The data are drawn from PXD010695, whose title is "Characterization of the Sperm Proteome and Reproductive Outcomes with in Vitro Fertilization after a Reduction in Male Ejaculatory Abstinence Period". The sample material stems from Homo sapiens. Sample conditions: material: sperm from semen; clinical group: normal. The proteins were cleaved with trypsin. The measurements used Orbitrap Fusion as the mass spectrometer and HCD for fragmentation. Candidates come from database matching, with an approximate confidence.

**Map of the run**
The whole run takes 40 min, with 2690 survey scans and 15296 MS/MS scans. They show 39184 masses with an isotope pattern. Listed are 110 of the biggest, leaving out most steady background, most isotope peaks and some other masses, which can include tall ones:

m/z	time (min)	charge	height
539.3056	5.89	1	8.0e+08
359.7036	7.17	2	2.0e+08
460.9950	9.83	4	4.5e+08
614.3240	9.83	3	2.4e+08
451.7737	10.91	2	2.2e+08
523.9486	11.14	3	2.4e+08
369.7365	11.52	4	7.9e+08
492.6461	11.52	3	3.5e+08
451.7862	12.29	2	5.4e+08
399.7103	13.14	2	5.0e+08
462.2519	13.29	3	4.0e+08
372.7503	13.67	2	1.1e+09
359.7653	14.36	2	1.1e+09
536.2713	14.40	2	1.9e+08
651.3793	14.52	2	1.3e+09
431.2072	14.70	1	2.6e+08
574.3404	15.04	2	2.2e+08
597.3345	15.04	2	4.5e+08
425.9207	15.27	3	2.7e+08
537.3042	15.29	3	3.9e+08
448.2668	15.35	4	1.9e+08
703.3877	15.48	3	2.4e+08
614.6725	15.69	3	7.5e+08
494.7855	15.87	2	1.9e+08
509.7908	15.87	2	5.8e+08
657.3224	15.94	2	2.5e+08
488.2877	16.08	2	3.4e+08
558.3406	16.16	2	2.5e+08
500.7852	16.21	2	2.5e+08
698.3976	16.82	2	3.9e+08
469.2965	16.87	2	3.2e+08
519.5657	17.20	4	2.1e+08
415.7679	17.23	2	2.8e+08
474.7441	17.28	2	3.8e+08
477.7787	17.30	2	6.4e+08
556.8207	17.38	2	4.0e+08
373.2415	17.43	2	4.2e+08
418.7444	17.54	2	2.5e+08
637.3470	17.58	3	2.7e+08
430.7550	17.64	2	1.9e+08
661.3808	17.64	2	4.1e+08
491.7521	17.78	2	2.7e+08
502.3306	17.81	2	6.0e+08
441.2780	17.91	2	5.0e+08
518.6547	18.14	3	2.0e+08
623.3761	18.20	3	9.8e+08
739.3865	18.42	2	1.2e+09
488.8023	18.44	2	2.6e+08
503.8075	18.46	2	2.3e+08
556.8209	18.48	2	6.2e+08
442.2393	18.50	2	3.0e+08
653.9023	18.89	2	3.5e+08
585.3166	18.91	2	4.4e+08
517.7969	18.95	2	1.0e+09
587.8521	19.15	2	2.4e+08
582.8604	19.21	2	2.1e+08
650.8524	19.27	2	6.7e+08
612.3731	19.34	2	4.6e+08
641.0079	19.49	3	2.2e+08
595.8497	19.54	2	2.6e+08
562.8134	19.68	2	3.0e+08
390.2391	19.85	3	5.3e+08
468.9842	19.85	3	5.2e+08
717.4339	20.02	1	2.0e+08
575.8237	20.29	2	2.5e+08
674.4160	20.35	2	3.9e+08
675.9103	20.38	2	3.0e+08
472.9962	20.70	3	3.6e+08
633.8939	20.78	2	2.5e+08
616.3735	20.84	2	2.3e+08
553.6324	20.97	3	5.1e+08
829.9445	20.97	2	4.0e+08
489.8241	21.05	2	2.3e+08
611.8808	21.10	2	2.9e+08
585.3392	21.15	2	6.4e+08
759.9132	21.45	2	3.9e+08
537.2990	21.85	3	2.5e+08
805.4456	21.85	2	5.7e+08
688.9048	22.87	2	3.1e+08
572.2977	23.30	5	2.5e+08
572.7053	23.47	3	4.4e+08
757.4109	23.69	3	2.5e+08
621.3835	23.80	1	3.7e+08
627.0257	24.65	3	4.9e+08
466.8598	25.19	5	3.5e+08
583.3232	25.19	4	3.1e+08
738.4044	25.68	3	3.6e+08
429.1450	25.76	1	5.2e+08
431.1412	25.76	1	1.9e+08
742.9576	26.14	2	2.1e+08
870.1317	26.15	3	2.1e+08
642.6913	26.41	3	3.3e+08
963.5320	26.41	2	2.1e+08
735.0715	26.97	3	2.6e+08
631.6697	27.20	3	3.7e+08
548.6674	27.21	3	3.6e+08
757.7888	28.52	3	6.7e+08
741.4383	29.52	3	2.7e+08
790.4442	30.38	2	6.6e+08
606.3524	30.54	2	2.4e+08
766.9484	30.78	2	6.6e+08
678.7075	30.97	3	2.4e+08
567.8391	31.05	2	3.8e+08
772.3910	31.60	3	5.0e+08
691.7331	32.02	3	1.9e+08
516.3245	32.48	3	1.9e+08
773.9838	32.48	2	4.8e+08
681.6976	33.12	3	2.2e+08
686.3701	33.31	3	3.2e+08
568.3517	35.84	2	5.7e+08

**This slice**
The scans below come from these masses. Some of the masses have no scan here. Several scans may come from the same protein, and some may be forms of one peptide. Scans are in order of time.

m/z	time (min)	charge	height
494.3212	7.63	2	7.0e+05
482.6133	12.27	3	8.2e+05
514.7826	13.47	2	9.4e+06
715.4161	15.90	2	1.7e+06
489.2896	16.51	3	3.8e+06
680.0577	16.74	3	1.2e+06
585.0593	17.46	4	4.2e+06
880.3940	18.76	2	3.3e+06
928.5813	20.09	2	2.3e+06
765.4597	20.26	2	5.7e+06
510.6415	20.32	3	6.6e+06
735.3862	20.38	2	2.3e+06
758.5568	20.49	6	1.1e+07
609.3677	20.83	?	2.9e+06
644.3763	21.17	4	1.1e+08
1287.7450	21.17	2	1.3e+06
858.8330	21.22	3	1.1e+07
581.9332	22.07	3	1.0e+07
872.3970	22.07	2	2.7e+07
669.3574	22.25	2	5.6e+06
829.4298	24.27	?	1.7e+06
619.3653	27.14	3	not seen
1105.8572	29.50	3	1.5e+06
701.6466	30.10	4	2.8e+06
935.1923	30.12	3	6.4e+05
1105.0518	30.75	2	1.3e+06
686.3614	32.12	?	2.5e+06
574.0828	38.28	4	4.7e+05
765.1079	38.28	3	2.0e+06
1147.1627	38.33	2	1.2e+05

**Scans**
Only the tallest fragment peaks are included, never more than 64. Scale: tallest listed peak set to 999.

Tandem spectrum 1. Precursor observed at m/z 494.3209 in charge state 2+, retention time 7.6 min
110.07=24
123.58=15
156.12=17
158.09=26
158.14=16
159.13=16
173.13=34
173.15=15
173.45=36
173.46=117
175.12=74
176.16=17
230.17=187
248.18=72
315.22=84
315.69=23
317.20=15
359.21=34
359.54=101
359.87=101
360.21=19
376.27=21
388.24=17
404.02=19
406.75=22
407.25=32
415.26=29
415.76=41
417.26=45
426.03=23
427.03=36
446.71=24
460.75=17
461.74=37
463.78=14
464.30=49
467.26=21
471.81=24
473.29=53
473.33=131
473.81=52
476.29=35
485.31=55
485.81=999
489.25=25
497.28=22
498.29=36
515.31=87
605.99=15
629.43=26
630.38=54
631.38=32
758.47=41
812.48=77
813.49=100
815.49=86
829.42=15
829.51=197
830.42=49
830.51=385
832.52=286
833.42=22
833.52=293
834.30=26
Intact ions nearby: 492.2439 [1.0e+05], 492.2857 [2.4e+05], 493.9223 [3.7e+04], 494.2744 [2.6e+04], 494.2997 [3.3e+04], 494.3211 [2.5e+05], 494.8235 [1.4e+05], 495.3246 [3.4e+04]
Fragment ions: none made
Peptide candidates: unidentified

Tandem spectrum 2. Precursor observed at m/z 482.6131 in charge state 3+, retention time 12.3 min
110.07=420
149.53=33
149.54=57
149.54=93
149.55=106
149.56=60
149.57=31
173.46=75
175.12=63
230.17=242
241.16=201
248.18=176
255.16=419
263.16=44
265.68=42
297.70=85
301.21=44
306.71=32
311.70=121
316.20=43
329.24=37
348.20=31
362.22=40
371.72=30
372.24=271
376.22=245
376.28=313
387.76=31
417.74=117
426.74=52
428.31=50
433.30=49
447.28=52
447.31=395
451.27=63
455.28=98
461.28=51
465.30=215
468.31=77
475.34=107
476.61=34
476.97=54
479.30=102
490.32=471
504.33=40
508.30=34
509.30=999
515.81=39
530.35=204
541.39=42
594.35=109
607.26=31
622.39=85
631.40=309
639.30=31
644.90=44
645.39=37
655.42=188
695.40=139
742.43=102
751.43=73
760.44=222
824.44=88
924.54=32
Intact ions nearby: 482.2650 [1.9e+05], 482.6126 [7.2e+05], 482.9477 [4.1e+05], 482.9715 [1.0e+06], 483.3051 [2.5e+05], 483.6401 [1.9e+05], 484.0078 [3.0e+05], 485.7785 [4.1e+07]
Fragment ions:
| m/z | ion |
|---|---|
| 376.28 | y1 +K(tmt) |
| 447.31 | y2 +A |
| 594.35 | y3 +M(ox) |
| 695.40 | y4 +T |
| 348.20 | y4^2 |
| 824.44 | y5 +E |
| 301.21 | b1 +(tmt)-A |
| 372.24 | b2 +A |
| 509.30 | b3 +H |
| 255.16 | b3^2 |
| 622.39 | b4 +I |
| 311.70 | b4^2 |
| 751.43 | b5 +E |
| 376.22 | b5^2 |
| 426.74 | b6^2 +T |
| 530.35 | y3-64 |
| 631.40 | y4-64 |
| 316.20 | y4-64^2 |
| 760.44 | y5-64 |
| 417.74 | b6-18^2 |
| 461.28 | precursor-64^3 |
| 476.61 | precursor-18^3 |
| 110.07 | immonium H |
| 230.17 | tag ion |
Peptide candidates:
  (tmt)-AAHIETM(ox)AK(tmt)	confident
Protein: Protein FAM161A (FAM161A, Q3B820)

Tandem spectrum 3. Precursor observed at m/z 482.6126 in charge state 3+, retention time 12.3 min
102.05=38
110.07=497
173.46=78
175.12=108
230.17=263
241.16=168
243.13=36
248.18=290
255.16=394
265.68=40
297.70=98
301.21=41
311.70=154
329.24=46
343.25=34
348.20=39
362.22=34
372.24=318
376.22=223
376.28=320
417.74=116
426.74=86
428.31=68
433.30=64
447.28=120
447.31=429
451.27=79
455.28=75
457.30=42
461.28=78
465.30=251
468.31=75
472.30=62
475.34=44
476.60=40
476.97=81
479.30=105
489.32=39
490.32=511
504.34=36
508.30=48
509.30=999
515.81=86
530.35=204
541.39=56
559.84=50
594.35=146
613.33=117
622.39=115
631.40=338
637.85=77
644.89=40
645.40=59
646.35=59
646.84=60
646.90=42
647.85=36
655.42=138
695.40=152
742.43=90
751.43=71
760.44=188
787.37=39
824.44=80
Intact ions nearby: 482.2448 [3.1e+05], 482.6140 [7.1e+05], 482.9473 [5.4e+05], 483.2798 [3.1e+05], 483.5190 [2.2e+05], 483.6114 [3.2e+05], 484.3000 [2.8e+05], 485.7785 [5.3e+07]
Same precursor as scan 2 and at about the same time. The peaks in common include scan 2's b5^2, b6^2, y1, y2, y3, y4, y4^2 and y5.
Fragment ions:
| m/z | ion |
|---|---|
| 376.28 | y1 +K(tmt) |
| 447.31 | y2 +A |
| 594.35 | y3 +M(ox) |
| 695.40 | y4 +T |
| 348.20 | y4^2 |
| 824.44 | y5 +E |
| 301.21 | b1 +(tmt)-A |
| 372.24 | b2 +A |
| 509.30 | b3 +H |
| 255.16 | b3^2 |
| 622.39 | b4 +I |
| 311.70 | b4^2 |
| 751.43 | b5 +E |
| 376.22 | b5^2 |
| 426.74 | b6^2 +T |
| 530.35 | y3-64 |
| 631.40 | y4-64 |
| 760.44 | y5-64 |
| 417.74 | b6-18^2 |
| 461.28 | precursor-64^3 |
| 476.60 | precursor-18^3 |
| 243.13 | IE internal |
| 102.05 | immonium E |
| 110.07 | immonium H |
| 230.17 | tag ion |
Peptide candidates:
  (tmt)-AAHIETM(ox)AK(tmt)	confident
Protein: Protein FAM161A (FAM161A, Q3B820)

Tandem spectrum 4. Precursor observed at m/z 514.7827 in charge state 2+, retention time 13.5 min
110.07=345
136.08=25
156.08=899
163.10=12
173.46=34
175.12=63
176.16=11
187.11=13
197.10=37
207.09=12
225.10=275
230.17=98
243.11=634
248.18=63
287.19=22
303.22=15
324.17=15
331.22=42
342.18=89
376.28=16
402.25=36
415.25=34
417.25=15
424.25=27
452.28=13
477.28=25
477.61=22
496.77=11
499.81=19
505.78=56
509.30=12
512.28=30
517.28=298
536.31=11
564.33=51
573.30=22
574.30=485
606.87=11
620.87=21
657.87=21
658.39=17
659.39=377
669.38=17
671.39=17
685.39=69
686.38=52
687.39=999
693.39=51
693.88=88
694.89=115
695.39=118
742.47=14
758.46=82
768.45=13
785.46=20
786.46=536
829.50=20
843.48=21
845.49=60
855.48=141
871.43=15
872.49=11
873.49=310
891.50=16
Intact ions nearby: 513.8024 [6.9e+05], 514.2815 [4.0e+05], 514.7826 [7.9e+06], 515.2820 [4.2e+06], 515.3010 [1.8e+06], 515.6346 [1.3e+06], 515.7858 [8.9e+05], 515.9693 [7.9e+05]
Fragment ions:
| m/z | ion |
|---|---|
| 156.08 | y1 +H |
| 243.11 | y2 +S |
| 342.18 | y3 +V |
| 512.28 | y5 +GI |
| 331.22 | b1 +(tmt)-T |
| 402.25 | b2 +A |
| 517.28 | b3 +D |
| 574.30 | b4 +G |
| 687.39 | b5 +I |
| 786.46 | b6 +V |
| 873.49 | b7 +S |
| 225.10 | y2-18 |
| 324.17 | y3-18 |
| 669.38 | b5-18 |
| 768.45 | b6-18 |
| 855.48 | b7-18 |
| 303.22 | a1 |
| 659.39 | a5 |
| 758.46 | a6 |
| 845.49 | a7 |
| 505.78 | precursor-18^2 |
| 187.11 | VS internal |
| 110.07 | immonium H |
| 230.17 | tag ion |
Peptide candidates:
  (tmt)-TADGIVSH	confident
Protein: Protein disulfide-isomerase A3 (PDIA3, P30101)

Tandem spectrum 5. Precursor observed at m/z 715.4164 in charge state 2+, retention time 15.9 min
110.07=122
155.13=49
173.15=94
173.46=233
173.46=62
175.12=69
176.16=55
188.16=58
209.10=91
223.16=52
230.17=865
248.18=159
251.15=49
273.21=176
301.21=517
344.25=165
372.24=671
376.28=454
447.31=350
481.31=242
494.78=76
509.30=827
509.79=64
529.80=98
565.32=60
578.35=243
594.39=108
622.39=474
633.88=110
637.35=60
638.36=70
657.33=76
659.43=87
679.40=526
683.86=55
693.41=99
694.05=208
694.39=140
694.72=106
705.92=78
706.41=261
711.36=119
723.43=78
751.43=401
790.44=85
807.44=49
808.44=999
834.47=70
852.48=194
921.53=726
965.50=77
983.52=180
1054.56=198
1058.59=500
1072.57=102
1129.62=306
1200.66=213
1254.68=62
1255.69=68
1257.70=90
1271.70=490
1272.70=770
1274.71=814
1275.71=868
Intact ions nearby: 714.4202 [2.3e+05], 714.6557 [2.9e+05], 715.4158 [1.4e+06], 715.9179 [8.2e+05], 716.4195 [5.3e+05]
Relative to scan 3, the neutral mass is about 16.00 Da lighter. Recurring here: that scan's b1, b2, b3, b4, b5, y1 and y2. Shifted by that mass: scan 3's y3 to 578.35, y4 to 679.40, y5 to 808.44.
Fragment ions:
| m/z | ion |
|---|---|
| 376.28 | y1 +K(tmt) |
| 447.31 | y2 +A |
| 578.35 | y3 +M |
| 679.40 | y4 +T |
| 808.44 | y5 +E |
| 921.53 | y6 +I |
| 1058.59 | y7 +H |
| 529.80 | y7^2 |
| 1129.62 | y8 +A |
| 565.32 | y8^2 |
| 301.21 | b1 +(tmt)-A |
| 372.24 | b2 +A |
| 509.30 | b3 +H |
| 622.39 | b4 +I |
| 751.43 | b5 +E |
| 852.48 | b6 +T |
| 983.52 | b7 +M |
| 1054.56 | b8 +A |
| 790.44 | y5-18 |
| 834.47 | b6-18 |
| 965.50 | b7-18 |
| 273.21 | a1 |
| 344.25 | a2 |
| 481.31 | a3 |
| 594.39 | a4 |
| 723.43 | a5 |
| 706.41 | precursor-18^2 |
| 209.10 | AH internal |
| 223.16 | HI-28 internal |
| 251.15 | HI internal |
| 110.07 | immonium H |
| 230.17 | tag ion |
Peptide candidates:
  (tmt)-AAHIETMAK(tmt)	confident
Protein: Protein FAM161A (FAM161A, Q3B820)

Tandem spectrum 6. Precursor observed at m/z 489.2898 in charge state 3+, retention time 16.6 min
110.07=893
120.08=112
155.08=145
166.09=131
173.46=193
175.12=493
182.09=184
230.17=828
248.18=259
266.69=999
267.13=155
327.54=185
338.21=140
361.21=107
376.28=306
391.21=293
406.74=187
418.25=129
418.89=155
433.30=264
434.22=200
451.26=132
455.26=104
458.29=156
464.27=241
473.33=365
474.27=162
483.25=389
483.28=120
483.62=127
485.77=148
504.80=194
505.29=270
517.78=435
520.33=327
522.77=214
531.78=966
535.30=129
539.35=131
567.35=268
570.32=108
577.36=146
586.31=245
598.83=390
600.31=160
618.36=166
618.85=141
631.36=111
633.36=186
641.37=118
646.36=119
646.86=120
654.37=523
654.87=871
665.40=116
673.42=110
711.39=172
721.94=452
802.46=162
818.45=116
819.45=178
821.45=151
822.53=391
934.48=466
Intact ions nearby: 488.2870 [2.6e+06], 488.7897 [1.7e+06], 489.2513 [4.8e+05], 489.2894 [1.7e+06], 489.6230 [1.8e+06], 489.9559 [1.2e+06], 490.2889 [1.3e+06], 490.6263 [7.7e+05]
Fragment ions:
| m/z | ion |
|---|---|
| 175.12 | y1 +R |
| 266.69 | y2^2 +K(tmt) |
| 464.27 | b2 +(tmt)-SF |
| 577.36 | b3 +I |
| 934.48 | b6 +NQD |
| 483.28 | precursor-18^3 |
| 483.62 | precursor-17^3 |
| 120.08 | immonium F |
| 230.17 | tag ion |
Peptide candidates:
  (tmt)-SFINQDK(tmt)R	fairly confident
Protein: Hsp90 co-chaperone Cdc37-like 1 (CDC37L1, Q7L3B6)

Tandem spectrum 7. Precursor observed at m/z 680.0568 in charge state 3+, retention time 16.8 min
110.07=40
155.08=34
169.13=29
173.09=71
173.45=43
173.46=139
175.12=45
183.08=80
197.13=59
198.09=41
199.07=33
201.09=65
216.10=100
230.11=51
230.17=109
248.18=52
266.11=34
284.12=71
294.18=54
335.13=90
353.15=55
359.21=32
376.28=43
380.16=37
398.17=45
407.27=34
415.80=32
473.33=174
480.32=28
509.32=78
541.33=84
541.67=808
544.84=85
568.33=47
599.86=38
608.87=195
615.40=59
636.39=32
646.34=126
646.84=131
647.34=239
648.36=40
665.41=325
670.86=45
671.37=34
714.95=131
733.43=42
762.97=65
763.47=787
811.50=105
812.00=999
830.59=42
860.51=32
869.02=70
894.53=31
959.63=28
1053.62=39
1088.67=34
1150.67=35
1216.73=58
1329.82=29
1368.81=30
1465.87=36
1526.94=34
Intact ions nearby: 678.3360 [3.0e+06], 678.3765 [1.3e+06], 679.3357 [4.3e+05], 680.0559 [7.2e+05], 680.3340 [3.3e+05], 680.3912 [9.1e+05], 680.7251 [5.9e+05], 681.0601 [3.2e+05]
Fragment ions:
| m/z | ion |
|---|---|
| 376.28 | y1 +K(tmt) |
| 473.33 | y2 +P |
| 830.59 | y3 +K(tmt) |
| 415.80 | y3^2 |
| 959.63 | y4 +E |
| 480.32 | y4^2 |
| 1088.67 | y5 +E |
| 544.84 | y5^2 |
| 1216.73 | y6 +Q |
| 608.87 | y6^2 |
| 1329.82 | y7 +I |
| 665.41 | y7^2 |
| 714.95 | y8^2 +V |
| 763.47 | y9^2 +P |
| 812.00 | y10^2 +P |
| 869.02 | y11^2 +N |
| 201.09 | b2 +EA |
| 599.86 | y6-18^2 |
| 860.51 | y11-17^2 |
| 183.08 | b2-18 |
| 284.12 | b3-18 |
| 398.17 | b4-18 |
| 173.09 | a2 |
| 169.13 | PV-28 internal |
| 197.13 | PV internal |
| 198.09 | TN-18 internal |
| 216.10 | TN internal |
| 294.18 | PPV internal |
| 407.27 | PPVI internal |
| 230.17 | tag ion |
Peptide candidates:
  EATNPPVIQEEK(tmt)PK(tmt)	confident
Protein: Protein disulfide-isomerase A3 (PDIA3, P30101)

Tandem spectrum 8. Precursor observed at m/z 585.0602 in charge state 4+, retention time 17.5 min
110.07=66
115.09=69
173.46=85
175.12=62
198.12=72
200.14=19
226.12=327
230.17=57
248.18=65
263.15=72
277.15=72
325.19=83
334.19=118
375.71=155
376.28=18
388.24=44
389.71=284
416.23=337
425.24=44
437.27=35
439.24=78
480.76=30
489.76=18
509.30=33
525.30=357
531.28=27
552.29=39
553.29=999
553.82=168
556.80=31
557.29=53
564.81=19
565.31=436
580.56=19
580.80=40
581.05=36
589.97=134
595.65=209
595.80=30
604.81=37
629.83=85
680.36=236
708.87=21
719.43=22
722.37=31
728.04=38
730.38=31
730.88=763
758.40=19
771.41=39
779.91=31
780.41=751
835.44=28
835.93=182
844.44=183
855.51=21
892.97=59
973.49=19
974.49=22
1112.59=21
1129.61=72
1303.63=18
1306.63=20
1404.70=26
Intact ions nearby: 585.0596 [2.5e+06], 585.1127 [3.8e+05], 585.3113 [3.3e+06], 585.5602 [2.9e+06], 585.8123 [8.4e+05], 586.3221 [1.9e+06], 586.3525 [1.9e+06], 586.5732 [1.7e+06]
Fragment ions:
| m/z | ion |
|---|---|
| 175.12 | y1 +R |
| 1129.61 | y7 |
| 565.31 | y7^2 |
| 629.83 | y8^2 +E |
| 680.36 | y9^2 +T |
| 730.88 | y10^2 +T |
| 780.41 | y11^2 +V |
| 844.44 | y12^2 +Q |
| 892.97 | y13^2 +P |
| 595.65 | y13^3 |
| 416.23 | b2 +(tmt)-GE |
| 553.29 | b3 +H |
| 277.15 | b3^2 |
| 389.71 | b5^2 +PQ |
| 439.24 | b6^2 +V |
| 489.76 | b7^2 +T |
| 604.81 | b9^2 +TE |
| 855.51 | y5-17 |
| 1112.59 | y7-17 |
| 556.80 | y7-17^2 |
| 722.37 | y10-17^2 |
| 771.41 | y11-18^2 |
| 835.44 | y12-18^2 |
| 835.93 | y12-17^2 |
| 480.76 | b7-18^2 |
| 531.28 | b8-18^2 |
| 595.80 | b9-18^2 |
| 388.24 | a2 |
| 525.30 | a3 |
| 580.56 | precursor-18^4 |
| 580.80 | precursor-17^4 |
| 198.12 | PQ-28 internal |
| 226.12 | PQ internal |
| 325.19 | PQV internal |
| 110.07 | immonium H |
| 230.17 | tag ion |
| 581.05 | precursor-17^4 isotope |
Peptide candidates:
  (tmt)-GEHPQVTTEPC(cam)GPWK(tmt)R	confident
Protein: Transmembrane protein 89 (TMEM89, A2RUT3)

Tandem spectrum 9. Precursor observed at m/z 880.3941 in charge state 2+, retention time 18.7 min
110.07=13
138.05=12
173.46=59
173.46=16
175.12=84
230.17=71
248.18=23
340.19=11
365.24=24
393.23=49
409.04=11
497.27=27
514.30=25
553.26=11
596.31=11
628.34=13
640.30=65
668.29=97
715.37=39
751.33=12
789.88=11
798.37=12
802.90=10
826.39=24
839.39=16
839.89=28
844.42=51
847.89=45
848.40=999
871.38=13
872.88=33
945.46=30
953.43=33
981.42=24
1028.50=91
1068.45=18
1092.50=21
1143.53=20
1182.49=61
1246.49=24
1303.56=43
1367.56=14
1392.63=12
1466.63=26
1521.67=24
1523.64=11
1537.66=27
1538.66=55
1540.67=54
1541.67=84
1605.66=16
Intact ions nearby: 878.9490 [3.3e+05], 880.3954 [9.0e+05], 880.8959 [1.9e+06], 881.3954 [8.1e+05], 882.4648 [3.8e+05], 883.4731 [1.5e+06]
Fragment ions:
| m/z | ion |
|---|---|
| 175.12 | y1 +R |
| 514.30 | y4 +PLE |
| 628.34 | y5 +N |
| 715.37 | y6 +S |
| 844.42 | y7 +E |
| 945.46 | y8 +T |
| 1092.50 | y9 +M(ox) |
| 1367.56 | y11 +C(cam)D |
| 393.23 | b1 +(tmt)-Y |
| 553.26 | b2 +C(cam) |
| 668.29 | b3 +D |
| 1246.49 | b8 |
| 497.27 | y4-17 |
| 1028.50 | y9-64 |
| 1143.53 | y10-64 |
| 1303.56 | y11-64 |
| 751.33 | b4-64 |
| 981.42 | b6-64 |
| 1068.45 | b7-64 |
| 1182.49 | b8-64 |
| 1392.63 | b10-64 |
| 1521.67 | b11-64 |
| 365.24 | a1 |
| 640.30 | a3 |
| 848.40 | precursor-64^2 |
| 871.38 | precursor-18^2 |
| 340.19 | PLE internal |
| 230.17 | tag ion |
Peptide candidates:
  (tmt)-YC(cam)DM(ox)TESNPLER	confident
Protein: Cysteine-rich secretory protein 1 (CRISP1, P54107)

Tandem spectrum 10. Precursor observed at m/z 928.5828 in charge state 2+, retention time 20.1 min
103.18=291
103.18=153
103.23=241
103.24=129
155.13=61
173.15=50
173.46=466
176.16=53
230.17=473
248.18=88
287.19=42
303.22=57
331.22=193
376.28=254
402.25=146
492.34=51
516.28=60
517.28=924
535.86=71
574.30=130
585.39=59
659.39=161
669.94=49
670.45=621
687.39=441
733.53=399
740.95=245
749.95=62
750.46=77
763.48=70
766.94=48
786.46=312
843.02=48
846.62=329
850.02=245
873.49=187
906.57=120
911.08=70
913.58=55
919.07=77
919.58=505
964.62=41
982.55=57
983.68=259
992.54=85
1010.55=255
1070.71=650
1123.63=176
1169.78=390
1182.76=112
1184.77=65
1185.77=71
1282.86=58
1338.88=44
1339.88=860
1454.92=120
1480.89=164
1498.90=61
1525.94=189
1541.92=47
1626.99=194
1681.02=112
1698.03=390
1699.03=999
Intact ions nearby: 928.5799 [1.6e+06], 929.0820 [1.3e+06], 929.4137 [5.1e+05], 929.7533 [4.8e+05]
Against scan 4, this peptide measures about 827.60 Da heavier. Recurring here: that scan's b1, b2, b3, b4, b5, b6 and b7. Shifted by that mass: that scan's y1 to 983.68 (y4 here), y2 to 1070.71 (y5 here), y3 to 1169.78 (y6 here), y5 to 1339.88 (y8 here).
Fragment ions:
| m/z | ion |
|---|---|
| 376.28 | y1 +K(tmt) |
| 733.53 | y2 +K(tmt) |
| 846.62 | y3 +L |
| 983.68 | y4 +H |
| 1070.71 | y5 +S |
| 535.86 | y5^2 |
| 1169.78 | y6 +V |
| 585.39 | y6^2 |
| 1282.86 | y7 +I |
| 1339.88 | y8 +G |
| 670.45 | y8^2 |
| 1454.92 | y9 +D |
| 1525.94 | y10 +A |
| 763.48 | y10^2 |
| 331.22 | b1 +(tmt)-T |
| 402.25 | b2 +A |
| 517.28 | b3 +D |
| 574.30 | b4 +G |
| 687.39 | b5 +I |
| 786.46 | b6 +V |
| 873.49 | b7 +S |
| 1010.55 | b8 +H |
| 1123.63 | b9 +L |
| 1480.89 | b10 +K(tmt) |
| 740.95 | b10^2 |
| 992.54 | b8-18 |
| 303.22 | a1 |
| 659.39 | a5 |
| 982.55 | a8 |
| 919.58 | precursor-18^2 |
| 230.17 | tag ion |
Peptide candidates:
  (tmt)-TADGIVSHLK(tmt)K(tmt)	confident
Protein: Protein disulfide-isomerase A3 (PDIA3, P30101)

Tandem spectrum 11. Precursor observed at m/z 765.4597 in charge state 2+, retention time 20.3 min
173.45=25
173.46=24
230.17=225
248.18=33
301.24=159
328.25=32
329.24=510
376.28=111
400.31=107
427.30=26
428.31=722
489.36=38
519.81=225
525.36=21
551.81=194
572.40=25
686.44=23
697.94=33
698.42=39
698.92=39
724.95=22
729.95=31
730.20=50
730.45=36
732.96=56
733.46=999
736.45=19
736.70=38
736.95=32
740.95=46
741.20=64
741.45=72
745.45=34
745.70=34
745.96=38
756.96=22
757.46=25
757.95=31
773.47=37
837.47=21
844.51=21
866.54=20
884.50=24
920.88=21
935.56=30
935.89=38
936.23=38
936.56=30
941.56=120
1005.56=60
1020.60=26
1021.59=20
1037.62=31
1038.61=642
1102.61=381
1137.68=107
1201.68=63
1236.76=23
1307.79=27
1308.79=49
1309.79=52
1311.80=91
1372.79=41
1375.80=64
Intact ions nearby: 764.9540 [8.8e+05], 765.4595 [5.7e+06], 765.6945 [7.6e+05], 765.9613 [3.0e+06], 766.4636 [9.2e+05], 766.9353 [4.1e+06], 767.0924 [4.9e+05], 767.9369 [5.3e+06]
Fragment ions:
| m/z | ion |
|---|---|
| 376.28 | y1 +K(tmt) |
| 489.36 | y2 +L |
| 837.47 | y5 +SNM(ox) |
| 1005.56 | y7 +PA |
| 1102.61 | y8 +P |
| 551.81 | y8^2 |
| 1201.68 | y9 +V |
| 329.24 | b1 +(tmt)-V |
| 428.31 | b2 +V |
| 525.36 | b3 +P |
| 572.40 | y3-64 |
| 686.44 | y4-64 |
| 773.47 | y5-64 |
| 844.51 | y6-64 |
| 941.56 | y7-64 |
| 1038.61 | y8-64 |
| 519.81 | y8-64^2 |
| 1137.68 | y9-64 |
| 301.24 | a1 |
| 400.31 | a2 |
| 733.46 | precursor-64^2 |
| 230.17 | tag ion |
Peptide candidates:
  (tmt)-VVPPASNM(ox)LK(tmt)	confident
Protein: Cysteine-rich secretory protein 1 (CRISP1, P54107)

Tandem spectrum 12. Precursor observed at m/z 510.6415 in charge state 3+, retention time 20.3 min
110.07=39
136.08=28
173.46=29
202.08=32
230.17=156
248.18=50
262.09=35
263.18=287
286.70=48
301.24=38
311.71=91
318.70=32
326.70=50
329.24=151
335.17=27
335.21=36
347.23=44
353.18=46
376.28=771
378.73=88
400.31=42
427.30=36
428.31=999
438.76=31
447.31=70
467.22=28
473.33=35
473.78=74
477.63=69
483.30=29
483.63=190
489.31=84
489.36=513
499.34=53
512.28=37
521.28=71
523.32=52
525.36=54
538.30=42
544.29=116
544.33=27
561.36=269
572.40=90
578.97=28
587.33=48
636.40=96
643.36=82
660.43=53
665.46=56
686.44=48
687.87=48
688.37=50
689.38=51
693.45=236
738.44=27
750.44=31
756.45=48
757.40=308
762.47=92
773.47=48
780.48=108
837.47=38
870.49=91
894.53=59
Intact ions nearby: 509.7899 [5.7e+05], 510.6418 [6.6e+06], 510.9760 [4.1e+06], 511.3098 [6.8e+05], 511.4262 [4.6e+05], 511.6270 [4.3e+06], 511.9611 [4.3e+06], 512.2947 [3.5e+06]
The same neutral mass as scan 11, at another charge and at about the same time. Shared peaks include that scan's b1, b2, b3, y1, y2 and y5.
Fragment ions:
| m/z | ion |
|---|---|
| 376.28 | y1 +K(tmt) |
| 489.36 | y2 +L |
| 636.40 | y3 +M(ox) |
| 318.70 | y3^2 |
| 750.44 | y4 +N |
| 837.47 | y5 +S |
| 329.24 | b1 +(tmt)-V |
| 428.31 | b2 +V |
| 525.36 | b3 +P |
| 693.45 | b5 +PA |
| 780.48 | b6 +S |
| 894.53 | b7 +N |
| 572.40 | y3-64 |
| 286.70 | y3-64^2 |
| 686.44 | y4-64 |
| 773.47 | y5-64 |
| 762.47 | b6-18 |
| 301.24 | a1 |
| 400.31 | a2 |
| 665.46 | a5 |
| 489.31 | precursor-64^3 |
| 202.08 | SN internal |
| 262.09 | NM(ox) internal |
| 353.18 | PPAS internal |
| 467.22 | PPASN internal |
| 230.17 | tag ion |
Peptide candidates:
  (tmt)-VVPPASNM(ox)LK(tmt)	confident
Protein: Cysteine-rich secretory protein 1 (CRISP1, P54107)
Further peaks fit a co-eluting peptide: (tmt)-QADVNLVNAK(tmt) (3+, m/z 510.64): y2 447.31, b3 544.29, y3 561.36, b4 643.36, y4 660.43, b5 757.40, b6 870.49

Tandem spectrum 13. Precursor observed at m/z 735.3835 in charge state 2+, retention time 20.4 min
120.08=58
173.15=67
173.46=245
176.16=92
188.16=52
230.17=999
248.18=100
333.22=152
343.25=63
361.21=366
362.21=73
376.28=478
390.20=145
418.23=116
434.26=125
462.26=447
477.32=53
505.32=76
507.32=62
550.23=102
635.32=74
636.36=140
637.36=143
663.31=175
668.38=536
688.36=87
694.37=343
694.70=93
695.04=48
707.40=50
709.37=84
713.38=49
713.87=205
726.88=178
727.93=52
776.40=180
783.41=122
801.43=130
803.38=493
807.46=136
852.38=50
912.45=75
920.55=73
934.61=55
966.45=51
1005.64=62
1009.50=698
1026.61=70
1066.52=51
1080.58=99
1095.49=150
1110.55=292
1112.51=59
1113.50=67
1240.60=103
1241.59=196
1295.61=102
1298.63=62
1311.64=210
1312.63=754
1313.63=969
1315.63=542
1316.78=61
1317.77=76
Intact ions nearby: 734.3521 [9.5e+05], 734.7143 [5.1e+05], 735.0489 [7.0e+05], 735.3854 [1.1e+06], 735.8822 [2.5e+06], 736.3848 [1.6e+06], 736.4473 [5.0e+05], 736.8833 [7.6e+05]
Fragment ions:
| m/z | ion |
|---|---|
| 376.28 | y1 +K(tmt) |
| 477.32 | y2 +T |
| 637.36 | y3 +C(cam) |
| 694.37 | y4 +G |
| 807.46 | y5 +I |
| 920.55 | y6 +L |
| 1080.58 | y7 +C(cam) |
| 390.20 | b1 +(tmt)-C(cam) |
| 550.23 | b2 +C(cam) |
| 663.31 | b3 +L |
| 776.40 | b4 +I |
| 362.21 | a1 |
| 635.32 | a3 |
| 726.88 | precursor-17^2 |
| 230.17 | tag ion |
Peptide candidates:
  (tmt)-C(cam)C(cam)LIGC(cam)TK(tmt)	fairly confident
Protein: Prorelaxin H1 (RLN1, P04808)

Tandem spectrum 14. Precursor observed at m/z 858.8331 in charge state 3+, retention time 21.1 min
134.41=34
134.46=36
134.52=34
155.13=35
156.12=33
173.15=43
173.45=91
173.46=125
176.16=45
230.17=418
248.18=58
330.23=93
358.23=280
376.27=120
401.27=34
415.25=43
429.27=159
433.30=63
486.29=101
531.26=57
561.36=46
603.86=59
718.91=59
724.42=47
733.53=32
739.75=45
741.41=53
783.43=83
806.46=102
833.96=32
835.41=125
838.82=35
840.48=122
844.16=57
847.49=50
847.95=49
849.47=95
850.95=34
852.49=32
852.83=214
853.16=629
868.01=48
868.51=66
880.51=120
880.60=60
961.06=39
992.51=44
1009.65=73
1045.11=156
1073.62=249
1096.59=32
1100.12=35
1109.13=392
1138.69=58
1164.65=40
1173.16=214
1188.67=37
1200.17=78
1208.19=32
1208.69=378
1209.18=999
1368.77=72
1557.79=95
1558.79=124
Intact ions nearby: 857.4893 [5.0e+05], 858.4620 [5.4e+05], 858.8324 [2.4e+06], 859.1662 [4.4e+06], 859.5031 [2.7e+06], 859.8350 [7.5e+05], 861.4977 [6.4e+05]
Fragment ions:
| m/z | ion |
|---|---|
| 376.27 | y1 +K(tmt) |
| 733.53 | y2 +K(tmt) |
| 880.60 | y3 +F |
| 1009.65 | y4 +E |
| 1138.69 | y5 +E |
| 1368.77 | y7 +TE |
| 868.01 | y10^2 +PLR |
| 961.06 | y12^2 +SV |
| 1045.11 | y14^2 +PA |
| 1073.62 | y15^2 +G |
| 1109.13 | y16^2 +A |
| 358.23 | b1 +(tmt)-Q |
| 429.27 | b2 +A |
| 486.29 | b3 +G |
| 741.41 | b6 +PAS |
| 840.48 | b7 +V |
| 603.86 | b10^2 +PLR |
| 718.91 | b12^2 +TE |
| 783.43 | b13^2 +E |
| 847.95 | b14^2 +E |
| 1100.12 | b16^2 +FK(tmt) |
| 330.23 | a1 |
| 401.27 | a2 |
| 852.83 | precursor-18^3 |
| 853.16 | precursor-17^3 |
| 230.17 | tag ion |
| 868.51 | y10^2 isotope |
Peptide candidates:
  (tmt)-QAGPASVPLRTEEEFK(tmt)K(tmt)	confident
Protein: Protein disulfide-isomerase A3 (PDIA3, P30101)

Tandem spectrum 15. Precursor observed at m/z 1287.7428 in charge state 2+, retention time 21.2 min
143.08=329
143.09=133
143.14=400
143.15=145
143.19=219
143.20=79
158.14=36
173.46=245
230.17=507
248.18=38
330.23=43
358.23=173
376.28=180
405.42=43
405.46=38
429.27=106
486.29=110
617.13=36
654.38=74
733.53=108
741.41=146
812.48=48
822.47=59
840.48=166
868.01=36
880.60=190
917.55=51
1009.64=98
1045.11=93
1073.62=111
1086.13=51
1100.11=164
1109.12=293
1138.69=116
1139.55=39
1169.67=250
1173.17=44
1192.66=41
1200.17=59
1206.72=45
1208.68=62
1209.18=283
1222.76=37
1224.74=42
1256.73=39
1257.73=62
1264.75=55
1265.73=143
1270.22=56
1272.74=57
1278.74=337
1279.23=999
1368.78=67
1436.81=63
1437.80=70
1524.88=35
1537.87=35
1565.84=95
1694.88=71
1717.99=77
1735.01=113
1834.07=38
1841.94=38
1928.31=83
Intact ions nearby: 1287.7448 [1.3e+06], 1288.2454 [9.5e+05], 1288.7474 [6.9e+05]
Same neutral mass as scan 14, at another charge and at about the same time. The peaks in common include scan 14's y3, y4, y5, y7, y10^2, y14^2, y15^2 and y16^2.
Fragment ions:
| m/z | ion |
|---|---|
| 376.28 | y1 +K(tmt) |
| 733.53 | y2 +K(tmt) |
| 880.60 | y3 +F |
| 1009.64 | y4 +E |
| 1138.69 | y5 +E |
| 1368.78 | y7 +TE |
| 1524.88 | y8 +R |
| 1735.01 | y10 +PL |
| 868.01 | y10^2 |
| 1834.07 | y11 +V |
| 917.55 | y11^2 |
| 1045.11 | y14^2 +PAS |
| 1073.62 | y15^2 +G |
| 1109.12 | y16^2 +A |
| 358.23 | b1 +(tmt)-Q |
| 429.27 | b2 +A |
| 486.29 | b3 +G |
| 654.38 | b5 +PA |
| 741.41 | b6 +S |
| 840.48 | b7 +V |
| 1206.72 | b10 +PLR |
| 1436.81 | b12 +TE |
| 1565.84 | b13 +E |
| 1694.88 | b14 +E |
| 1841.94 | b15 +F |
| 1100.11 | b16^2 +K(tmt) |
| 1717.99 | y10-17 |
| 822.47 | b7-18 |
| 330.23 | a1 |
| 812.48 | a7 |
| 1278.74 | precursor-18^2 |
| 1279.23 | precursor-17^2 |
| 230.17 | tag ion |
| 1437.80 | b12 isotope |
Peptide candidates:
  (tmt)-QAGPASVPLRTEEEFK(tmt)K(tmt)	confident
Protein: Protein disulfide-isomerase A3 (PDIA3, P30101)

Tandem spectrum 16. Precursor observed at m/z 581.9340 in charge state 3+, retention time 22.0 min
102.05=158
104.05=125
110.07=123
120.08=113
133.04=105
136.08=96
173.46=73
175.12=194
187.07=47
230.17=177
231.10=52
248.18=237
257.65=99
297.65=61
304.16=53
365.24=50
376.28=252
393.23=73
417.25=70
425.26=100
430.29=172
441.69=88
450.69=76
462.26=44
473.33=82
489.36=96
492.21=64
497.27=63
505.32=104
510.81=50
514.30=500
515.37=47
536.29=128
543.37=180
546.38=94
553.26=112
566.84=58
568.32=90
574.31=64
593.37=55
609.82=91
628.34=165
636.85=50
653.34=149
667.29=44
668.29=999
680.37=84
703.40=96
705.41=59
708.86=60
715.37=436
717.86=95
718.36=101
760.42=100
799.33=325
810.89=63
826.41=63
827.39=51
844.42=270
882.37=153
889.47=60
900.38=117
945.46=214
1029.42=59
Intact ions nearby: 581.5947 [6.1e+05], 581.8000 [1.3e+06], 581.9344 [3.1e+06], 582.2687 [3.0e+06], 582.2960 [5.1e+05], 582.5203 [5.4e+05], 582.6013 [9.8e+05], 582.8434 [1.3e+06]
Relative to scan 9, the neutral mass is about 15.99 Da lighter. The peaks in common include that scan's b2, b3, y1, y4, y5, y6, y7 and y8.
Fragment ions:
| m/z | ion |
|---|---|
| 175.12 | y1 +R |
| 304.16 | y2 +E |
| 417.25 | y3 +L |
| 514.30 | y4 +P |
| 257.65 | y4^2 |
| 628.34 | y5 +N |
| 715.37 | y6 +S |
| 844.42 | y7 +E |
| 945.46 | y8 +T |
| 393.23 | b1 +(tmt)-Y |
| 553.26 | b2 +C(cam) |
| 668.29 | b3 +D |
| 799.33 | b4 +M |
| 900.38 | b5 +T |
| 1029.42 | b6 +E |
| 497.27 | y4-17 |
| 826.41 | y7-18 |
| 827.39 | y7-17 |
| 882.37 | b5-18 |
| 365.24 | a1 |
| 231.10 | TE internal |
| 102.05 | immonium E |
| 104.05 | immonium M |
| 133.04 | immonium C(cam) |
| 136.08 | immonium Y |
| 230.17 | tag ion |
Peptide candidates:
  (tmt)-YC(cam)DMTESNPLER	confident
Protein: Cysteine-rich secretory protein 1 (CRISP1, P54107)

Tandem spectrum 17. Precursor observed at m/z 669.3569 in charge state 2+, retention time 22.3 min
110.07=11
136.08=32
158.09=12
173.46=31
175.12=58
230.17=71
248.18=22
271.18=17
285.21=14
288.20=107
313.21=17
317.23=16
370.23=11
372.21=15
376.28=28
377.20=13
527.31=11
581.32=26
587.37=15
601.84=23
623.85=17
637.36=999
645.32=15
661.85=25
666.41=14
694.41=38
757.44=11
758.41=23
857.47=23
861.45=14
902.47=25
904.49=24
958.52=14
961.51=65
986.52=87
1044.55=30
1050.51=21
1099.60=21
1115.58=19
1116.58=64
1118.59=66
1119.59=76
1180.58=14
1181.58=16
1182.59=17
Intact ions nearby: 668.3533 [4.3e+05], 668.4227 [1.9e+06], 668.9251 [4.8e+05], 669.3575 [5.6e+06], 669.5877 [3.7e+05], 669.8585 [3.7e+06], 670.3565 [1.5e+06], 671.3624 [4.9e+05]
Fragment ions:
| m/z | ion |
|---|---|
| 175.12 | y1 +R |
| 288.20 | y2 +L |
| 904.49 | y7 |
| 961.51 | y8 +G |
| 377.20 | b1 +(tmt)-M(ox) |
| 645.32 | b4 +GPN |
| 758.41 | b5 +I |
| 1050.51 | b7 +YE |
| 158.09 | y1-17 |
| 271.18 | y2-17 |
| 370.23 | b2-64 |
| 581.32 | b4-64 |
| 694.41 | b5-64 |
| 857.47 | b6-64 |
| 986.52 | b7-64 |
| 1099.60 | b8-64 |
| 637.36 | precursor-64^2 |
| 136.08 | immonium Y |
| 230.17 | tag ion |
Peptide candidates:
  (tmt)-M(ox)GPNIYELR	confident
Protein: Protein NipSnap homolog 1 (NIPSNAP1, Q9BPW8)

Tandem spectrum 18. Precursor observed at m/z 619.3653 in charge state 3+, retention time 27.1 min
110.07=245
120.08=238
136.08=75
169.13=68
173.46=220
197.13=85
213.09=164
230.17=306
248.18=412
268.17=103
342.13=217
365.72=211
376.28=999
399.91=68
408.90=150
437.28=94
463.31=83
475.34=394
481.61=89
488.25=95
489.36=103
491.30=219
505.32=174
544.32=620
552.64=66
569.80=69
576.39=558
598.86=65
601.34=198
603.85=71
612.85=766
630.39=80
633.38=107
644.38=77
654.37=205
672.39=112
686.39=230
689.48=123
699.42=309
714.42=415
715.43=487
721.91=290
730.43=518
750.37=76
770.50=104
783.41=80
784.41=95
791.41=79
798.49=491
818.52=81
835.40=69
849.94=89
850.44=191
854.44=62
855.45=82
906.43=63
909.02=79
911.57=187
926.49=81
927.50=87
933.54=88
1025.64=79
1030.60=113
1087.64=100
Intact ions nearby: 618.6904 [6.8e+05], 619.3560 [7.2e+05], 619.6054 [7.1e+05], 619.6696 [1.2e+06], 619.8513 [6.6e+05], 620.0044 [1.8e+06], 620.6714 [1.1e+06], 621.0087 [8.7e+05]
Fragment ions:
| m/z | ion |
|---|---|
| 376.28 | y1 +K(tmt) |
| 505.32 | y2 +E |
| 633.38 | y3 +Q |
| 730.43 | y4 +P |
| 365.72 | y4^2 |
| 699.42 | b5 |
| 798.49 | b6 +V |
| 911.57 | b7 +I |
| 770.50 | a6 |
| 230.17 | tag ion |
Peptide candidates:
  (tmt)-LELGGVINTPQEK(tmt)	confident
Protein: BBSome complex member BBS7 (BBS7, Q8IWZ6)

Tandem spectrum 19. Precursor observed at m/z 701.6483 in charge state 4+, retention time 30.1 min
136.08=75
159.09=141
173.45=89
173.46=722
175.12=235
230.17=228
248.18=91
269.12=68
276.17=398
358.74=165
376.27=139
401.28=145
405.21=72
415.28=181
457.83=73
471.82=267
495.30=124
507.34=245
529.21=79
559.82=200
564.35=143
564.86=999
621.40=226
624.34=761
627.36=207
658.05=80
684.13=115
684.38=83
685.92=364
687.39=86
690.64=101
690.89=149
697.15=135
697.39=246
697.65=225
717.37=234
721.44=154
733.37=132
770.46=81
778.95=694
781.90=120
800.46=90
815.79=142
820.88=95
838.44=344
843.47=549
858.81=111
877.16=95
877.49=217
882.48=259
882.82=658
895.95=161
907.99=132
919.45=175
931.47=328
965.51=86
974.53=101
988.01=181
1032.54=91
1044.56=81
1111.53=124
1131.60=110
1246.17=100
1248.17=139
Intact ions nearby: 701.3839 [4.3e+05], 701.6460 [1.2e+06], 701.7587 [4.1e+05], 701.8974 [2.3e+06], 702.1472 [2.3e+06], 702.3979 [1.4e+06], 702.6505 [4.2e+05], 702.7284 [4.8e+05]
Fragment ions:
| m/z | ion |
|---|---|
| 175.12 | y1 +R |
| 276.17 | y2 +T |
| 405.21 | y3 +E |
| 495.30 | y6^2 +NLK(tmt) |
| 559.82 | y7^2 +E |
| 624.34 | y8^2 +E |
| 717.37 | y10^2 +AD |
| 781.90 | y11^2 +E |
| 838.44 | y12^2 +I |
| 895.95 | y13^2 +D |
| 931.47 | y14^2 +A |
| 988.01 | y15^2 +L |
| 1044.56 | y16^2 +I |
| 815.79 | y17^3 +K(tmt) |
| 358.74 | b2^2 +(tmt)-EK(tmt) |
| 415.28 | b3^2 +I |
| 471.82 | b4^2 +L |
| 507.34 | b5^2 +A |
| 564.86 | b6^2 +D |
| 621.40 | b7^2 +I |
| 685.92 | b8^2 +E |
| 721.44 | b9^2 +A |
| 778.95 | b10^2 +D |
| 843.47 | b11^2 +E |
| 907.99 | b12^2 +E |
| 800.46 | b15^3 +NLK(tmt) |
| 877.16 | b17^3 +ET |
| 697.15 | precursor-18^4 |
| 697.39 | precursor-17^4 |
| 230.17 | tag ion |
| 697.65 | precursor-17^4 isotope |
Peptide candidates:
  (tmt)-EK(tmt)ILADIEADEENLK(tmt)ETR	confident
Protein: Protein FAM161A (FAM161A, Q3B820)

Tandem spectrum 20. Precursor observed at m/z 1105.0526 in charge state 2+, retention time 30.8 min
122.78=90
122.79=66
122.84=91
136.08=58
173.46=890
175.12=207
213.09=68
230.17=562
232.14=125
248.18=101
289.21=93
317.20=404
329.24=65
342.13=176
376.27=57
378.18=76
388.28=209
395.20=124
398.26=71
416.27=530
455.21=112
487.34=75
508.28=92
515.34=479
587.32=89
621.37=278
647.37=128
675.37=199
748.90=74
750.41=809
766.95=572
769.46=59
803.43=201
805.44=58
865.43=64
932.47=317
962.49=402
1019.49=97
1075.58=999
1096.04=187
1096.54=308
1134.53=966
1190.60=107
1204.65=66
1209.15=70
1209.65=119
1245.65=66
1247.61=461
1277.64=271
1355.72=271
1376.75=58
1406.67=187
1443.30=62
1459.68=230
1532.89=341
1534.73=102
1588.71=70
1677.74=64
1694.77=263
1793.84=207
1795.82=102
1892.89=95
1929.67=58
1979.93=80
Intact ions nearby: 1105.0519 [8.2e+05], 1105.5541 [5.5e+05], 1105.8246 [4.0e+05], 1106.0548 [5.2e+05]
Fragment ions:
| m/z | ion |
|---|---|
| 175.12 | y1 +R |
| 232.14 | y2 +G |
| 395.20 | y3 +Y |
| 508.28 | y4 +L |
| 621.37 | y5 +L |
| 750.41 | y6 +E |
| 865.43 | y7 +D |
| 962.49 | y8 +P |
| 1075.58 | y9 +L |
| 1190.60 | y10 +D |
| 1277.64 | y11 +S |
| 1406.67 | y12 +E |
| 1534.73 | y13 +Q |
| 1694.77 | y14 +C(cam) |
| 1793.84 | y15 +V |
| 1892.89 | y16 +V |
| 317.20 | b1 +(tmt)-S |
| 416.27 | b2 +V |
| 515.34 | b3 +V |
| 675.37 | b4 +C(cam) |
| 803.43 | b5 +Q |
| 932.47 | b6 +E |
| 1019.49 | b7 +S |
| 1134.53 | b8 +D |
| 1247.61 | b9 +L |
| 1459.68 | b11 +PD |
| 1588.71 | b12 +E |
| 378.18 | y3-17 |
| 1677.74 | y14-17 |
| 398.26 | b2-18 |
| 289.21 | a1 |
| 388.28 | a2 |
| 487.34 | a3 |
| 647.37 | a4 |
| 1096.04 | precursor-18^2 |
| 1096.54 | precursor-17^2 |
| 213.09 | PD internal |
| 342.13 | PDE internal |
| 455.21 | LPDE internal |
| 136.08 | immonium Y |
| 230.17 | tag ion |
Peptide candidates:
  (tmt)-SVVC(cam)QESDLPDELLYGR	confident
Protein: LanC-like protein 2 (LANCL2, Q9NS86)

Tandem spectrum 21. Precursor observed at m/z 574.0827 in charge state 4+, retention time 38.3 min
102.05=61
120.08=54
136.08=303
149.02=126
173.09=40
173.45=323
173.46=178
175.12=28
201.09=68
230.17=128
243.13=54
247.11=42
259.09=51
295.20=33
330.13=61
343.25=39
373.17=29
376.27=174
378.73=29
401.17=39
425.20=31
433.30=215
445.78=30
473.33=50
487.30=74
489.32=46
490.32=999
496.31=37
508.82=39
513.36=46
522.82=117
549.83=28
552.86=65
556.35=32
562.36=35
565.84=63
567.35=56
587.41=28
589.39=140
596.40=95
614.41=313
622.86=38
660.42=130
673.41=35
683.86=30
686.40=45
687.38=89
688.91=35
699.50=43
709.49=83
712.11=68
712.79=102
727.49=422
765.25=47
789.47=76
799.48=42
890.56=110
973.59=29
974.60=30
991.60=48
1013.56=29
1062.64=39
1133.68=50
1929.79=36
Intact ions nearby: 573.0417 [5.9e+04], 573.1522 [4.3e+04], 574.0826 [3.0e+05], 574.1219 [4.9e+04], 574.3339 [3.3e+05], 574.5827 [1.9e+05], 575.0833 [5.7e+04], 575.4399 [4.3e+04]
Fragment ions:
| m/z | ion |
|---|---|
| 376.27 | y1 +K(tmt) |
| 433.30 | y2 +G |
| 490.32 | y3 +G |
| 589.39 | y4 +V |
| 295.20 | y4^2 |
| 660.42 | y5 +A |
| 789.47 | y6 +E |
| 343.25 | b1 +(tmt)-L |
| 513.36 | b3 +LG |
| 614.41 | b4 +T |
| 727.49 | b5 +I |
| 890.56 | b6 +Y |
| 991.60 | b7 +T |
| 1062.64 | b8 +A |
| 1133.68 | b9 +A |
| 596.40 | b4-18 |
| 709.49 | b5-18 |
| 973.59 | b7-18 |
| 699.50 | a5 |
| 173.09 | TA internal |
| 201.09 | AE internal |
| 243.13 | EI internal |
| 259.09 | EE internal |
| 330.13 | AEE internal |
| 373.17 | TAAE internal |
| 401.17 | AAEE internal |
| 102.05 | immonium E |
| 136.08 | immonium Y |
| 230.17 | tag ion |
Peptide candidates:
  (tmt)-LLGTIYTAAEEIEAVGGK(tmt)	confident
Protein: Hydroxysteroid dehydrogenase-like protein 2 (HSDL2, Q6YN16)

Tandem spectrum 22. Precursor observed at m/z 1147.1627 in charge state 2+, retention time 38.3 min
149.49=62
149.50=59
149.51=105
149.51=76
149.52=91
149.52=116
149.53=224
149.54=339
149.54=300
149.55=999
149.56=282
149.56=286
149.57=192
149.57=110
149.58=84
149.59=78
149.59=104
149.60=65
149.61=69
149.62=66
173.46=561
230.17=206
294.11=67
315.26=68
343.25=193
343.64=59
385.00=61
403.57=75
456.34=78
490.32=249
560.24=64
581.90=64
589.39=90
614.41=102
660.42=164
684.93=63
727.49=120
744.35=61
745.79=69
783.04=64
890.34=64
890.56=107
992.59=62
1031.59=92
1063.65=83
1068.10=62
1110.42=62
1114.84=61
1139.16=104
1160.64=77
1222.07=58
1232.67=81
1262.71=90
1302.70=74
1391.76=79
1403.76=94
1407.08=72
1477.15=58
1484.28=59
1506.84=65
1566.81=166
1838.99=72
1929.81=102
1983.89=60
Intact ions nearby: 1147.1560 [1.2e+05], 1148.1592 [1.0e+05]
Same neutral mass as scan 21, at another charge and at about the same time. Shared peaks include scan 21's b1, b4, b5, b6, y3, y4 and y5.
Fragment ions:
| m/z | ion |
|---|---|
| 490.32 | y3 +GGK(tmt) |
| 589.39 | y4 +V |
| 660.42 | y5 +A |
| 1031.59 | y8 +EIE |
| 1160.64 | y9 +E |
| 1302.70 | y11 +AA |
| 1403.76 | y12 +T |
| 1566.81 | y13 +Y |
| 343.25 | b1 +(tmt)-L |
| 456.34 | b2 +L |
| 614.41 | b4 +GT |
| 727.49 | b5 +I |
| 890.56 | b6 +Y |
| 1262.71 | b10 |
| 1391.76 | b11 +E |
| 315.26 | a1 |
| 230.17 | tag ion |
Peptide candidates:
  (tmt)-LLGTIYTAAEEIEAVGGK(tmt)	fairly confident
Protein: Hydroxysteroid dehydrogenase-like protein 2 (HSDL2, Q6YN16)

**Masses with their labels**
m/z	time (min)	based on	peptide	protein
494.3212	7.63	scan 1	unlabelled	-
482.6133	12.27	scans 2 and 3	(tmt)-AAHIETM(ox)AK(tmt)	FAM161A
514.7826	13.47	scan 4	(tmt)-TADGIVSH	PDIA3
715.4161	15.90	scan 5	(tmt)-AAHIETMAK(tmt)	FAM161A
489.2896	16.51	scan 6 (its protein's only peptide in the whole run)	(tmt)-SFINQDK(tmt)R	CDC37L1 (rests on one peptide)
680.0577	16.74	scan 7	EATNPPVIQEEK(tmt)PK(tmt)	PDIA3
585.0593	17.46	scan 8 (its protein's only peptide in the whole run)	(tmt)-GEHPQVTTEPC(cam)GPWK(tmt)R	TMEM89 (rests on one peptide)
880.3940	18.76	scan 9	(tmt)-YC(cam)DM(ox)TESNPLER	CRISP1
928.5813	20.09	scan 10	(tmt)-TADGIVSHLK(tmt)K(tmt)	PDIA3
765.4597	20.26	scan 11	(tmt)-VVPPASNM(ox)LK(tmt)	CRISP1
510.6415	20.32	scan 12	(tmt)-VVPPASNM(ox)LK(tmt)	CRISP1
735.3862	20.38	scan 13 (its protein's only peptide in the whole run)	(tmt)-C(cam)C(cam)LIGC(cam)TK(tmt)	RLN1 (rests on one peptide)
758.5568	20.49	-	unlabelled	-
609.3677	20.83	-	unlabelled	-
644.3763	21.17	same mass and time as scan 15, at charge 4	(tmt)-QAGPASVPLRTEEEFK(tmt)K(tmt)	PDIA3
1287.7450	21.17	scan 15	(tmt)-QAGPASVPLRTEEEFK(tmt)K(tmt)	PDIA3
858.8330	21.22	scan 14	(tmt)-QAGPASVPLRTEEEFK(tmt)K(tmt)	PDIA3
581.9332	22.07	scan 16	(tmt)-YC(cam)DMTESNPLER	CRISP1
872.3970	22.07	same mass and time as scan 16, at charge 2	(tmt)-YC(cam)DMTESNPLER	CRISP1
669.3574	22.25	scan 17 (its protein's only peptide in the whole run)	(tmt)-M(ox)GPNIYELR	NIPSNAP1 (rests on one peptide)
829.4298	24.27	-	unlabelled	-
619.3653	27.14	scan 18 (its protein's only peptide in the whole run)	(tmt)-LELGGVINTPQEK(tmt)	BBS7 (rests on one peptide)
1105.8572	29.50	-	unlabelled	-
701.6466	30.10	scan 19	(tmt)-EK(tmt)ILADIEADEENLK(tmt)ETR	FAM161A
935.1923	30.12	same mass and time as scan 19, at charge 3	(tmt)-EK(tmt)ILADIEADEENLK(tmt)ETR	FAM161A
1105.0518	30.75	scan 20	(tmt)-SVVC(cam)QESDLPDELLYGR	LANCL2
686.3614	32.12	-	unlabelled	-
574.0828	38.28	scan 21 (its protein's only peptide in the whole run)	(tmt)-LLGTIYTAAEEIEAVGGK(tmt)	HSDL2 (rests on one peptide)
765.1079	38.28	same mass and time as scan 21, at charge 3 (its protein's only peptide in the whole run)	(tmt)-LLGTIYTAAEEIEAVGGK(tmt)	HSDL2 (rests on one peptide)
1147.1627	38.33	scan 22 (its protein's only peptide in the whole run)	(tmt)-LLGTIYTAAEEIEAVGGK(tmt)	HSDL2 (rests on one peptide)

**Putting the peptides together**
- Scans 2, 3, 5 and 19: 2 peptides of Protein FAM161A (FAM161A, Q3B820). These scans cover residues 104-112 and 470-487 of its 660 residues.
- Scans 4, 7, 10, 14 and 15: 4 peptides of Protein disulfide-isomerase A3 (PDIA3, P30101). These scans cover residues 120-147 and 483-496 of its 505 residues.
- Scans 9, 11, 12 and 16: 2 peptides of Cysteine-rich secretory protein 1 (CRISP1, P54107). These scans cover residues 55-64 and 81-92 of its 249 residues.